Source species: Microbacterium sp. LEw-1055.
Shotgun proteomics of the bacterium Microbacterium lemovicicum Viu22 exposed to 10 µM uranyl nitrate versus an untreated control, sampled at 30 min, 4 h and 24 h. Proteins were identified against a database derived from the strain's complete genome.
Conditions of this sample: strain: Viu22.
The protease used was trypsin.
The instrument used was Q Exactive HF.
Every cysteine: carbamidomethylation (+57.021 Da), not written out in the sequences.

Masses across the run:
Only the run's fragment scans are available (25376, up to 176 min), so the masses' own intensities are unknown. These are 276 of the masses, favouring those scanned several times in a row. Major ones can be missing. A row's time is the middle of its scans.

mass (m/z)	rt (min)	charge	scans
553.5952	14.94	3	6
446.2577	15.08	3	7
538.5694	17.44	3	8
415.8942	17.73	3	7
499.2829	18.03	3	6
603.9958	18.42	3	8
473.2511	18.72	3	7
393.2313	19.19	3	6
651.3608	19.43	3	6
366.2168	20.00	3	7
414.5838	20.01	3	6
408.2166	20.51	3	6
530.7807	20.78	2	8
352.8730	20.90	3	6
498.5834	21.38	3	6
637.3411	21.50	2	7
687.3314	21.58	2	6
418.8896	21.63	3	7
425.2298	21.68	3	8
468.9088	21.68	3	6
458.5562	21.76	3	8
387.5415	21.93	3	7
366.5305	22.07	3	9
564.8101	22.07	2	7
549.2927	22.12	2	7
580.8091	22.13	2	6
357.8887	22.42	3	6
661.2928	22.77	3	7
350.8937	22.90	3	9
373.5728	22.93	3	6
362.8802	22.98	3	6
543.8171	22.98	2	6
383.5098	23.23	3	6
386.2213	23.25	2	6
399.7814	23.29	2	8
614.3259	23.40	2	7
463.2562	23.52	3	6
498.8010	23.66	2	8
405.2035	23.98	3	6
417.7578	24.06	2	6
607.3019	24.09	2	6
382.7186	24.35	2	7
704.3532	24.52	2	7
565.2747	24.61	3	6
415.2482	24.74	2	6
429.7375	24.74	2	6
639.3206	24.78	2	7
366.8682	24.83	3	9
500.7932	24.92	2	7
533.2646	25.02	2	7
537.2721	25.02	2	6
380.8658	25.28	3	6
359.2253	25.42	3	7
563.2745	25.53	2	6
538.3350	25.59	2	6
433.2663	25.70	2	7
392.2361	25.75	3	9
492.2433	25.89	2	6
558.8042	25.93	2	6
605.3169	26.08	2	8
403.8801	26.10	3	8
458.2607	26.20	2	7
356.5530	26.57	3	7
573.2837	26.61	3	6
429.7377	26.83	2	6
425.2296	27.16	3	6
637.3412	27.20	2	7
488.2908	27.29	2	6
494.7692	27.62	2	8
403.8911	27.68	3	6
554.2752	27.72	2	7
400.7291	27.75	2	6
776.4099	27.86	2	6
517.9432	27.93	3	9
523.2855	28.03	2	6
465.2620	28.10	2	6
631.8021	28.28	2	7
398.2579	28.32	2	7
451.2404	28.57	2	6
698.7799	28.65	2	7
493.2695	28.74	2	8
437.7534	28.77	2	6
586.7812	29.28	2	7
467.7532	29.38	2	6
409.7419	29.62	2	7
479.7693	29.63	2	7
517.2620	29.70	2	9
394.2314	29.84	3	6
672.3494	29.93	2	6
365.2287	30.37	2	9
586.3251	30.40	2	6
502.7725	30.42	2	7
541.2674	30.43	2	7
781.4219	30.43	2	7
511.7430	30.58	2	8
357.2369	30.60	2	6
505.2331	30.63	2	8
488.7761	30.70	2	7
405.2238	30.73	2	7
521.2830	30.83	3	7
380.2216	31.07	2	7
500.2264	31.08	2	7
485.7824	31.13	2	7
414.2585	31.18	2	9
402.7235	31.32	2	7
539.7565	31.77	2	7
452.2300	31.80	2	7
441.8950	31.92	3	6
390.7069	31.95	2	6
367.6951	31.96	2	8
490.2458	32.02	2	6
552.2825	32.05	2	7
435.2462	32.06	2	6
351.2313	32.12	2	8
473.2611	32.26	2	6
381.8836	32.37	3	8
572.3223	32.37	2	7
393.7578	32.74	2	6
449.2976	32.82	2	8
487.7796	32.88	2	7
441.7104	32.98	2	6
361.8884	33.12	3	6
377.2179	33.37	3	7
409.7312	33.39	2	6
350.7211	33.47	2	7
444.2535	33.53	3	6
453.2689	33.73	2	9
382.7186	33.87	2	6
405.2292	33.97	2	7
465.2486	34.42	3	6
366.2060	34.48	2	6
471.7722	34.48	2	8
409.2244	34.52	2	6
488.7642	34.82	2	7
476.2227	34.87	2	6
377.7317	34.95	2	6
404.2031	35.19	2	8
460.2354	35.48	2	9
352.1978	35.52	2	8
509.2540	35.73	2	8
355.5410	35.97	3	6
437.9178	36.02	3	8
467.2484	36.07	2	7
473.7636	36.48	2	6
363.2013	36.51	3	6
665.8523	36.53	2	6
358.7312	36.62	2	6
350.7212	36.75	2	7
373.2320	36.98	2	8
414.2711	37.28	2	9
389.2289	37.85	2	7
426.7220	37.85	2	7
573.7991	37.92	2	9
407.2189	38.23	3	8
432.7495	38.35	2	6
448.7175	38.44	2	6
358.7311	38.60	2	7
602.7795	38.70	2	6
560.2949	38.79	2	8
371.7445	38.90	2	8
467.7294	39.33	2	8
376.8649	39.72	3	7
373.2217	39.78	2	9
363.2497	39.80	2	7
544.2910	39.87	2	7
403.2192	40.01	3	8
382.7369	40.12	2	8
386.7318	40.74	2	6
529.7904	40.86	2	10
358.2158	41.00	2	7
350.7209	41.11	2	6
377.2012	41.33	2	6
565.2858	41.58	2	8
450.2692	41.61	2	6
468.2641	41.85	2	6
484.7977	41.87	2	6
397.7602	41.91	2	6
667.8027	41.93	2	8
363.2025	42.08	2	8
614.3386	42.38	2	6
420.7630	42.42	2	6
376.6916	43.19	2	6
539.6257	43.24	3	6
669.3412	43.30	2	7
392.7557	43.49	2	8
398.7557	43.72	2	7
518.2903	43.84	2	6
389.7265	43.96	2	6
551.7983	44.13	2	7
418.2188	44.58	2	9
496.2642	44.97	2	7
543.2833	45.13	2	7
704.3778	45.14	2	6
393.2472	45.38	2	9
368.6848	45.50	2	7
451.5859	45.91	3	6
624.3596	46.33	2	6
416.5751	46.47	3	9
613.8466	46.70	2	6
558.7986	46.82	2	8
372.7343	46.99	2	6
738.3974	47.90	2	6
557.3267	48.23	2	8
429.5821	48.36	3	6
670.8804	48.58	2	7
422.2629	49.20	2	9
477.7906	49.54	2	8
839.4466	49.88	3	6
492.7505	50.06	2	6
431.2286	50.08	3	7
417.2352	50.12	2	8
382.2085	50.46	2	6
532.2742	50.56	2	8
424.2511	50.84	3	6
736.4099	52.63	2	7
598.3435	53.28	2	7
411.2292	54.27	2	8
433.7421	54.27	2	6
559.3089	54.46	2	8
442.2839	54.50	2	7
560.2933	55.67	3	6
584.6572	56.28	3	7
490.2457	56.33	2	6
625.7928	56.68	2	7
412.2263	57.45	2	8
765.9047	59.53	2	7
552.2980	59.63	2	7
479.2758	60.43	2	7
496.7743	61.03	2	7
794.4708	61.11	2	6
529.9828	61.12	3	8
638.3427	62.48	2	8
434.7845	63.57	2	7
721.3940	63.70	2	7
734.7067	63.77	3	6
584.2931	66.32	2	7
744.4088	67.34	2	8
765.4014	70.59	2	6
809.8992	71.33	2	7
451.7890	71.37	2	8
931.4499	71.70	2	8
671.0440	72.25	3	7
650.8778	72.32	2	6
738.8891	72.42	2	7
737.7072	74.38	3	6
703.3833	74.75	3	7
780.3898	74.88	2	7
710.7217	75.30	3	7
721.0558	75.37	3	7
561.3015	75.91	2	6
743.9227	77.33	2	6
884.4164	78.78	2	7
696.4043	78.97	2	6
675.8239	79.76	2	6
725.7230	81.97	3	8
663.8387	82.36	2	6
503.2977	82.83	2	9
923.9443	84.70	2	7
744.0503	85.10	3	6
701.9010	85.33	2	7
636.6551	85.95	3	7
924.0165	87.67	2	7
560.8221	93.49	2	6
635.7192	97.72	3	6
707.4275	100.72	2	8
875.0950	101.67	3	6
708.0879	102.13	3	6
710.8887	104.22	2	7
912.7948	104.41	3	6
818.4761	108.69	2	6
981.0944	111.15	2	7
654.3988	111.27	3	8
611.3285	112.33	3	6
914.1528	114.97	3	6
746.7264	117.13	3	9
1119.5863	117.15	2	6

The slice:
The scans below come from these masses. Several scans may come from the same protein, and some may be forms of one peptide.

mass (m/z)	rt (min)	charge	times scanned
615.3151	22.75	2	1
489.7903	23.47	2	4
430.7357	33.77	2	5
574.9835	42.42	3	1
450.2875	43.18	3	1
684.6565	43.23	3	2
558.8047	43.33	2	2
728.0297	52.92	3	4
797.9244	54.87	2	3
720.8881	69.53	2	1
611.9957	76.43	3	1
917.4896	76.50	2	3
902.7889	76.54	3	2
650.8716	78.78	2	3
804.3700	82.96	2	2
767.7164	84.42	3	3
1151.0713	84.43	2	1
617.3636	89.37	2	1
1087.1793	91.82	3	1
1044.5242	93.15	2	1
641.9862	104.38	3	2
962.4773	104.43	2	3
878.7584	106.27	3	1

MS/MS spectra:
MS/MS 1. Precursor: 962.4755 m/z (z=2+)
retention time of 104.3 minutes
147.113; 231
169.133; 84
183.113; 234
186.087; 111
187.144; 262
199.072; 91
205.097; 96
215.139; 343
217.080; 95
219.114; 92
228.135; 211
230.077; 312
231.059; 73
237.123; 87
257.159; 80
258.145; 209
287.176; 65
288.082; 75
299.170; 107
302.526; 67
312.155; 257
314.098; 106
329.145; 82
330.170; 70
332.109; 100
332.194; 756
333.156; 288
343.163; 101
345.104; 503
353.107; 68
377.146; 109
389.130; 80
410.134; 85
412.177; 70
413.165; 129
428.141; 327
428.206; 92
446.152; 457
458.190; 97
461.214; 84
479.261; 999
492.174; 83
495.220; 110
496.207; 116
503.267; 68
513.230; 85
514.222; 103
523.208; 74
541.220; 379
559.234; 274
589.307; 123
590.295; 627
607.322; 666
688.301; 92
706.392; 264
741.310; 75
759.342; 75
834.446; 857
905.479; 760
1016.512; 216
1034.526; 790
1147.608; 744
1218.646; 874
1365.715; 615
Peak annotations: 147.113 y(1) +K, 332.194 y(3) +GQ, 479.261 y(4) +F, 607.322 y(5) +Q, 706.392 y(6) +V, 834.446 y(8) +GA, 905.479 y(9) +A, 1034.526 y(10) +E, 1147.608 y(11) +L, 1218.646 y(12) +A, 1365.715 y(13) +F, 230.077 b(3) +GGD, 345.104 b(4) +D, 446.152 b(5) +T, 559.234 b(6) +L, 257.159 y(2)-H2O, 258.145 y(2)-NH3, 590.295 y(5)-NH3, 1016.512 y(10)-H2O, 428.141 b(5)-H2O, 541.220 b(6)-H2O, 186.087 int(GQ), 187.144 int(TL-CO), 199.072 int(DT-H2O), 205.097 int(FG), 215.139 int(TL), 217.080 int(DT), 219.114 int(FA), 228.135 int(VQ), 231.059 int(DD), 288.082 int(GDD), 299.170 int(AVQ), 314.098 int(DDT-H2O), 329.145 int(EAGA), 332.109 int(DDT), 333.156 int(QFG), 389.130 int(GDDT), 461.214 int(QFGQ)
Candidate: GGDDTLFALEAGAVQFGQK
How sure: 99%
Runners-up: none in contention

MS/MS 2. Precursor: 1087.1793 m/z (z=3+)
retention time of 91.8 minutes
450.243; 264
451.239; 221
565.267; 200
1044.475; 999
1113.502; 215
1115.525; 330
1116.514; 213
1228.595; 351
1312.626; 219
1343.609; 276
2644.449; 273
Peak annotations: 450.243 y(4), 565.267 y(5) +D, 1044.475 y(10), 1115.525 y(11) +A, 1228.595 y(12) +L, 1343.609 y(13) +D, 1113.502 b(11), 1312.626 b(13) +AQ
Candidate: DAAASRPTDVEAQFAASDLDLAGGHVEDAFGR
How sure: 90%
Runners-up: none in contention

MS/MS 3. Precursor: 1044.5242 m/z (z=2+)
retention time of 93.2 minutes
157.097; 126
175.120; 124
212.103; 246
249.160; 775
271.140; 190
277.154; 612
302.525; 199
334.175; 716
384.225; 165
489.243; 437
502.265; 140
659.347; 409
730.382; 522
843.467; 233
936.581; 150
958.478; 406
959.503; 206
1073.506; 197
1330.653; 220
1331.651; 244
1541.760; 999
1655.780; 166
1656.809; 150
Peak annotations: 175.120 y(1) +R, 489.243 y(4) +ANE, 659.347 y(6) +GL, 730.382 y(7) +A, 843.467 y(8) +I, 958.478 y(9) +D, 1073.506 y(10) +D, 1330.653 y(13) +GSL, 1541.760 y(15) +PN, 1655.780 y(16) +N, 277.154 b(2) +YL, 334.175 b(3) +G, 249.160 a(2), 157.097 int(GV), 212.103 int(NP), 271.140 int(GVN), 384.225 int(LGVN), 1331.651 y(13) iso1
Candidate: YLGVNPNGSLDDIAGLANER
How sure: 99%
Runners-up: none in contention

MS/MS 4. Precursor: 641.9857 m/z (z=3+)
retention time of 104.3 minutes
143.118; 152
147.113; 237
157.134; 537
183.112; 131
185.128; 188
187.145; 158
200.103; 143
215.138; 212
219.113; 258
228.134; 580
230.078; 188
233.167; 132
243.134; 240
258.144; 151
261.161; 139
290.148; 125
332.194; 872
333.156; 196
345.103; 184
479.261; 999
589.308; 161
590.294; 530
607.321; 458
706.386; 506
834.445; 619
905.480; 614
Same neutral mass as scan 1, at another charge and at about the same time. Recurring here: scan 1's b(4), y(1), y(3), y(4), y(5), y(6), y(8) and y(9).
Peak annotations: 147.113 y(1) +K, 332.194 y(3) +GQ, 479.261 y(4) +F, 607.321 y(5) +Q, 706.386 y(6) +V, 834.445 y(8) +GA, 905.480 y(9) +A, 230.078 b(3) +GGD, 345.103 b(4) +D, 258.144 y(2)-NH3, 590.294 y(5)-NH3, 157.134 int(AL-CO), 185.128 int(AL), 187.145 int(TL-CO), 200.103 int(AGA), 215.138 int(TL), 219.113 int(FA), 228.134 int(VQ), 233.167 int(LF-CO), 243.134 int(LE), 261.161 int(LF), 333.156 int(QFG)
Candidate: GGDDTLFALEAGAVQFGQK
How sure: 99%
Runners-up: none in contention

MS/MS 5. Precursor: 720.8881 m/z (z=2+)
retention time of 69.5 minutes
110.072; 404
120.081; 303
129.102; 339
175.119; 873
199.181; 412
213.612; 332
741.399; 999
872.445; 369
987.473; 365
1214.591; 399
Peak annotations: 175.119 y(1) +R, 741.399 y(7), 872.445 y(8) +M, 987.473 y(9) +D, 1214.591 y(12) +GGI, 199.181 a(2)
Candidate: LLGGIDMPQAGNVR
How sure: 90%
Runners-up: none in contention

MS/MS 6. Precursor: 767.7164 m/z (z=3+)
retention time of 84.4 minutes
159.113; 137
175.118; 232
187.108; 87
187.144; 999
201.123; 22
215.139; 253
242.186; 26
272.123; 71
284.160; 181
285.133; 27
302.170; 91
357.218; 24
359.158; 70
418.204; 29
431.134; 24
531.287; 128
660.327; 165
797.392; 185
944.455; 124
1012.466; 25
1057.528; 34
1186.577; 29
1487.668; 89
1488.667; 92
Peak annotations: 175.118 y(1) +R, 418.204 y(3) +QD, 531.287 y(4) +L, 660.327 y(5) +E, 797.392 y(6) +H, 944.455 y(7) +F, 1186.577 y(9) +EI, 1487.668 y(12) +GED, 215.139 b(2) +TL, 302.170 b(3) +S, 284.160 b(3)-H2O, 187.144 a(2), 159.113 int(SV-CO), 187.108 int(SV), 201.123 int(LS), 242.186 int(LK), 272.123 int(VGD), 285.133 int(FH), 359.158 int(SVGD), 1488.667 y(12) iso1
Candidate: TLSVGDLKGEDEIFHELQDR
How sure: 99%
Runners-up: none in contention

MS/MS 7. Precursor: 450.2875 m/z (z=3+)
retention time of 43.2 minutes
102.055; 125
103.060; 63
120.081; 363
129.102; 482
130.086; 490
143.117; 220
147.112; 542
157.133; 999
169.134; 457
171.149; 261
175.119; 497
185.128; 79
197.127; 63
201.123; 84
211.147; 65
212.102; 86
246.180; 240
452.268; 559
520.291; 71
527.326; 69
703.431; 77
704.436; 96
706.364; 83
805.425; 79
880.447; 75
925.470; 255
Peak annotations: none made
Candidate: no peptide assigned

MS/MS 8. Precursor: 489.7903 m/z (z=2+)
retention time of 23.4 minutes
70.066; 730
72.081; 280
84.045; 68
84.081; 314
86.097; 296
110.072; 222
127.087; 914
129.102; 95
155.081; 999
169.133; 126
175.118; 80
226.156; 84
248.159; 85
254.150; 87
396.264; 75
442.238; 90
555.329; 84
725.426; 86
Peak annotations: 248.159 y(2) +TK, 442.238 y(4) +GH, 555.329 y(5) +I, 725.426 y(7) +GL, 155.081 b(2) +GP, 254.150 b(3) +V, 129.102 y(1)-H2O, 127.087 a(2), 226.156 a(3), 70.066 imm P, 72.081 imm V, 84.081 imm K-NH3, 86.097 imm L/I, 110.072 imm H
Candidate: GPVGLIGHTK
How sure: 99%
Runners-up: none in contention
From: ferredoxin--NADP(+) reductase (PWF71_13845, A0AAJ5SKX8, Microbacterium maritypicum)

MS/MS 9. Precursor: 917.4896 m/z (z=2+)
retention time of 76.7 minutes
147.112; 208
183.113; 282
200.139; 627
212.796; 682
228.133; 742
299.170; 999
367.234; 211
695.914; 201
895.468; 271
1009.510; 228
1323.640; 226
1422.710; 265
Peak annotations: 147.112 y(1) +K, 895.468 y(9), 1009.510 y(10) +N, 1323.640 y(14), 1422.710 y(15) +V, 228.133 b(2) +QV, 299.170 b(3) +A, 200.139 a(2)
Candidate: QVAIVGASVNGATLDGSFK
How sure: 90%
Runners-up: none in contention

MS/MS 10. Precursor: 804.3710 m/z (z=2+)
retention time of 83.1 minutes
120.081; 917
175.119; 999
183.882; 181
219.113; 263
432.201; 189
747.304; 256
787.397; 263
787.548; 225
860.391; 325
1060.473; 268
Peak annotations: 175.119 y(1) +R, 432.201 y(3) +CP, 747.304 y(6) +AED, 860.391 y(7) +I, 1060.473 y(9) +AE, 219.113 b(2) +AF, 120.081 imm F
Candidate: AFTDLAEIAEDCPR
How sure: 90%
Runners-up: none in contention

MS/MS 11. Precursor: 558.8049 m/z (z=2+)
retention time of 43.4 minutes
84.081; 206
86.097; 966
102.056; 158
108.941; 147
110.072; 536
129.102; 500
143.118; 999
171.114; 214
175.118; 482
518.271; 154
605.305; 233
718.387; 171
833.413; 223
Peak annotations: 175.118 y(1) +R, 518.271 y(5), 605.305 y(6) +S, 718.387 y(7) +L, 833.413 y(8) +D, 171.114 b(2) +AV, 143.118 a(2), 86.097 imm L/I
Candidate: AVLDLSGSQAR
How sure: 99%
Runners-up: none in contention

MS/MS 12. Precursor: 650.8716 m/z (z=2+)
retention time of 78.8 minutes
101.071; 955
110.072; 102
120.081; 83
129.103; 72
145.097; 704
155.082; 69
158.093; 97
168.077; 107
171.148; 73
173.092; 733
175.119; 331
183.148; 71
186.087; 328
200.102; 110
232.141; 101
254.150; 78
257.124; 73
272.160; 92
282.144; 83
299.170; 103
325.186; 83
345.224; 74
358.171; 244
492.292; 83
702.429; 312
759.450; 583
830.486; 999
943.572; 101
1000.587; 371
Peak annotations: 175.119 y(1) +R, 232.141 y(2) +G, 345.224 y(3) +L, 492.292 y(4) +F, 702.429 y(6) +PL, 759.450 y(7) +G, 830.486 y(8) +A, 943.572 y(9) +I, 1000.587 y(10) +G, 173.092 b(2) +TA, 358.171 b(4) +QG, 158.093 y(1)-NH3, 155.082 b(2)-H2O, 145.097 a(2), 186.087 int(QG), 200.102 int(AQ), 257.124 int(AQG), 299.170 int(QGI), 101.071 imm Q, 120.081 imm F
Candidate: TAQGIAGPLFLGR
How sure: 99%
Runners-up: none in contention

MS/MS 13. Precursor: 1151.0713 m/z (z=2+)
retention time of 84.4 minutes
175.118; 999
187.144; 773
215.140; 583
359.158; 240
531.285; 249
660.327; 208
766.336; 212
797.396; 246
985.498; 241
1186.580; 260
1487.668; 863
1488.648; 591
The same neutral mass as scan 6, in a different charge state and at about the same time. Recurring here: that scan's b(2), y(1), y(4), y(5), y(6), y(9) and y(12).
Peak annotations: 175.118 y(1) +R, 531.285 y(4) +LQD, 660.327 y(5) +E, 797.396 y(6) +H, 1186.580 y(9) +EIF, 1487.668 y(12) +GED, 215.140 b(2) +TL, 187.144 a(2), 359.158 int(SVGD)
Candidate: TLSVGDLKGEDEIFHELQDR
How sure: 90%
Runners-up: none in contention

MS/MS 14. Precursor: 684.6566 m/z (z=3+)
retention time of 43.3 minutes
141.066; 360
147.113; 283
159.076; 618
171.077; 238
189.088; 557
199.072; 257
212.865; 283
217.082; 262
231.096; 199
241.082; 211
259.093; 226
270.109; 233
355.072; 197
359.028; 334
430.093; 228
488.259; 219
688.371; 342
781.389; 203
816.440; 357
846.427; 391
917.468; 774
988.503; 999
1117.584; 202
Peak annotations: 147.113 y(1) +K, 846.427 y(7), 917.468 y(8) +A, 988.503 y(9) +A, 159.076 b(2) +AS, 141.066 b(2)-H2O, 270.109 b(3)-H2O, 189.088 int(SE-CO), 199.072 int(SE-H2O), 217.082 int(SE), 231.096 int(EE-CO), 241.082 int(EE-H2O), 259.093 int(EE)
Candidate: ASEEQDFEKAAGLRDEEK
How sure: 90%
Runners-up: none in contention

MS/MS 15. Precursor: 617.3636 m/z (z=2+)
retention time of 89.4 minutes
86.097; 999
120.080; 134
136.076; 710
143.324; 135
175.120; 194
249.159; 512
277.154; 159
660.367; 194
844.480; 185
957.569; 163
Peak annotations: 175.120 y(1) +R, 660.367 y(6), 844.480 y(8) +AL, 957.569 y(9) +L, 277.154 b(2) +YI, 249.159 a(2), 86.097 imm L/I, 136.076 imm Y
Candidate: YILALTGDLVR
How sure: 90%
Runners-up: none in contention

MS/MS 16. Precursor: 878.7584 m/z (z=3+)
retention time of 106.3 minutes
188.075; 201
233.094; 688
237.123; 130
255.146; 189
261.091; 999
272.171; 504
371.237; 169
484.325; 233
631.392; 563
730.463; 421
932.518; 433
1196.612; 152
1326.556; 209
Peak annotations: 272.171 y(2) +PR, 371.237 y(3) +V, 484.325 y(4) +L, 631.392 y(5) +F, 730.463 y(6) +V, 932.518 y(8) +SD, 1196.612 y(10) +TY, 261.091 b(2) +ME, 255.146 y(2)-NH3, 233.094 a(2)
Candidate: MEFYGDRPDVDLTYSDVFLVPR
How sure: 90%
Runners-up: none in contention

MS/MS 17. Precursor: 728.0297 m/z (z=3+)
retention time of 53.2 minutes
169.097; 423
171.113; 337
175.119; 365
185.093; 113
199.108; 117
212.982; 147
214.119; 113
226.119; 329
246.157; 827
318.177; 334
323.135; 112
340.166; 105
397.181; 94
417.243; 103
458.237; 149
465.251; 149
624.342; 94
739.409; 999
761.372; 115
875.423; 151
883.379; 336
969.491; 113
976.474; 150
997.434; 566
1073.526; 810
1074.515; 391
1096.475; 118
Peak annotations: 318.177 y(4), 417.243 y(5) +V, 761.372 y(8) +TNE, 875.423 y(9) +N, 976.474 y(10) +T, 1073.526 y(11) +P, 214.119 b(2) +VN, 883.379 b(9), 340.166 b(4)-H2O, 397.181 int(PQNG)
Candidate: VNGSEPQNGLIPTNTNEVGGGK
How sure: 90%
Runners-up: none in contention

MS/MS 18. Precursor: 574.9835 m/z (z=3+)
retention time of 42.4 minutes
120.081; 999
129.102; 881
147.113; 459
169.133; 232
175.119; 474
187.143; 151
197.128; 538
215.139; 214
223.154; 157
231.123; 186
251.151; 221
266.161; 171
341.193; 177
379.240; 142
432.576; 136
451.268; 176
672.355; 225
Peak annotations: 147.113 y(1) +K, 341.193 y(3) +GH, 672.355 y(6) +TMV, 266.161 b(2) +KH, 379.240 b(3) +I, 129.102 y(1)-H2O, 120.081 imm F
Candidate: KHIPVFVTETMVGHK
How sure: 90%
Runners-up: none in contention
From: Small ribosomal subunit protein uS19 (rpsS, A0A147EWT3, Microbacterium testaceum)

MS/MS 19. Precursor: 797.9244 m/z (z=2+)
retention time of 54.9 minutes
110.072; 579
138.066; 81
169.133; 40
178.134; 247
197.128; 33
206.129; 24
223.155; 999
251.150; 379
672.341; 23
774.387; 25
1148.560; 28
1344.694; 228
Peak annotations: 672.341 y(6), 1148.560 y(10), 1344.694 y(12) +PV, 251.150 b(2) +HI, 223.155 a(2), 169.133 int(PV-CO), 197.128 int(PV), 110.072 imm H
Candidate: HIPVFVTETMVGHK
How sure: 60%
Runners-up: none in contention
From: Small ribosomal subunit protein uS19 (rpsS, A0A147EWT3, Microbacterium testaceum), if the peptide is right

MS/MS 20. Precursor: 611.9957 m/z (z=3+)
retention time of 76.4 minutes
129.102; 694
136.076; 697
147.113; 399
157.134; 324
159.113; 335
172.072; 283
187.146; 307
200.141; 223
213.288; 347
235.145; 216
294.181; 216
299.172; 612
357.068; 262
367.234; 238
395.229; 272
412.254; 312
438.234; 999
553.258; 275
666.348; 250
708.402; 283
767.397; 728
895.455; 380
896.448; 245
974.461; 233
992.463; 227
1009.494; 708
The same neutral mass as scan 9, in a different charge state and at about the same time. Recurring here: scan 9's b(3), y(1), y(9) and y(10).
Peak annotations: 147.113 y(1) +K, 294.181 y(2) +F, 438.234 y(4) +GS, 553.258 y(5) +D, 666.348 y(6) +L, 767.397 y(7) +T, 895.455 y(9) +GA, 1009.494 y(10) +N, 299.172 b(3) +QVA, 412.254 b(4) +I, 129.102 y(1)-H2O, 992.463 y(10)-NH3, 395.229 b(4)-NH3, 708.402 b(8)-H2O, 200.141 a(2), 172.072 int(NG)
Candidate: QVAIVGASVNGATLDGSFK
How sure: 99%
Runners-up: none in contention

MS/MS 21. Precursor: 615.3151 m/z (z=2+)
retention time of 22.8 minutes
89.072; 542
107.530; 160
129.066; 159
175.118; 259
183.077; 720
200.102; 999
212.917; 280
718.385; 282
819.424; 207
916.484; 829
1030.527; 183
Peak annotations: 175.118 y(1) +R, 718.385 y(8), 819.424 y(9) +T, 916.484 y(10) +P, 1030.527 y(11) +N, 200.102 b(2) +AQ, 183.077 b(2)-NH3, 129.066 int(GA)
Candidate: AQNPTGASLSAGR
How sure: 90%
Runners-up: none in contention

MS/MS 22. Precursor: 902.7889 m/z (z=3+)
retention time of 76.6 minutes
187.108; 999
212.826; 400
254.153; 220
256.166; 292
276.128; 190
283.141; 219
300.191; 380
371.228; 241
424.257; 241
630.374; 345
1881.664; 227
Peak annotations: 630.374 y(5), 187.108 b(2) +SV, 300.191 b(3) +L, 371.228 b(4) +A, 424.257 b(5)-H2O, 256.166 int(LAA), 283.141 int(GQP)
Candidate: SVLAAATGQPTPEGGYAGGYIDELGRR
How sure: 60%
Runners-up: none in contention

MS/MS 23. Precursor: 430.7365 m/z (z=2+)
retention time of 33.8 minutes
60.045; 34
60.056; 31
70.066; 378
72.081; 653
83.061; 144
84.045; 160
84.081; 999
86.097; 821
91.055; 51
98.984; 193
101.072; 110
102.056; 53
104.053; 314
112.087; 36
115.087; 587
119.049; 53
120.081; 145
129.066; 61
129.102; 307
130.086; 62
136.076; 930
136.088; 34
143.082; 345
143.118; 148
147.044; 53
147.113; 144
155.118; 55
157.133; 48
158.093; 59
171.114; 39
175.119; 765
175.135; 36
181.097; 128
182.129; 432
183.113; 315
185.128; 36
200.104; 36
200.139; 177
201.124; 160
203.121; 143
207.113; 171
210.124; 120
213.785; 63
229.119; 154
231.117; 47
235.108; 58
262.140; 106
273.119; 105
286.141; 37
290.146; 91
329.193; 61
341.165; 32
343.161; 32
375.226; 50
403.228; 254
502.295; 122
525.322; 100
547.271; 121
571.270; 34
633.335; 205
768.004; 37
Peak annotations: 175.119 y(1) +R, 290.146 y(2) +D, 403.228 y(3) +I, 502.295 y(4) +V, 633.335 y(5) +M, 158.093 y(1)-NH3, 273.119 y(2)-NH3, 210.124 b(2)-H2O, 341.165 b(3)-H2O, 101.072 a(1), 200.139 a(2), 72.081 imm V, 84.045 imm Q-NH3, 86.097 imm L/I, 104.053 imm M, 112.087 imm R-NH3
Candidate: QVMVIDR
How sure: 99%
Runners-up: none in contention
From: ferredoxin--NADP(+) reductase (PWF71_13845, A0AAJ5SKX8, Microbacterium maritypicum)

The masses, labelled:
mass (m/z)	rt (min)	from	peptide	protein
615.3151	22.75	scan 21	AQNPTGASLSAGR	-
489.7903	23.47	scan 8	GPVGLIGHTK	ferredoxin--NADP(+) reductase (A0AAJ5SKX8)
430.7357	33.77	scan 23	QVMVIDR	ferredoxin--NADP(+) reductase (A0AAJ5SKX8)
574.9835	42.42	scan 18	KHIPVFVTETMVGHK	rpsS
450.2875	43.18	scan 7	not assigned	-
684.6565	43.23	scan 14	ASEEQDFEKAAGLRDEEK	-
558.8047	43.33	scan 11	AVLDLSGSQAR	-
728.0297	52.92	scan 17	VNGSEPQNGLIPTNTNEVGGGK	-
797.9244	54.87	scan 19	HIPVFVTETMVGHK (uncertain)	rpsS, if the peptide is right
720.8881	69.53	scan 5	LLGGIDMPQAGNVR	-
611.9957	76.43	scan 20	QVAIVGASVNGATLDGSFK	-
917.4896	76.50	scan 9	QVAIVGASVNGATLDGSFK	-
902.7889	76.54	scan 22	SVLAAATGQPTPEGGYAGGYIDELGRR (uncertain)	-
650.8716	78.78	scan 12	TAQGIAGPLFLGR	-
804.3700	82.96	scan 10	AFTDLAEIAEDCPR	-
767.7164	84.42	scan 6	TLSVGDLKGEDEIFHELQDR	-
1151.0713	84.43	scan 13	TLSVGDLKGEDEIFHELQDR	-
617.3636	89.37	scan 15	YILALTGDLVR	-
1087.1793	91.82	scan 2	DAAASRPTDVEAQFAASDLDLAGGHVEDAFGR	-
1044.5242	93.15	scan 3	YLGVNPNGSLDDIAGLANER	-
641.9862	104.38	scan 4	GGDDTLFALEAGAVQFGQK	-
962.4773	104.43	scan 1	GGDDTLFALEAGAVQFGQK	-
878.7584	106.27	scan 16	MEFYGDRPDVDLTYSDVFLVPR	-

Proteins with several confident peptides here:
- Scans 8 and 23: 2 peptides of ferredoxin--NADP(+) reductase (PWF71_13845, A0AAJ5SKX8, Microbacterium maritypicum). These scans cover residues 241-247 and 369-378 of its 457 residues.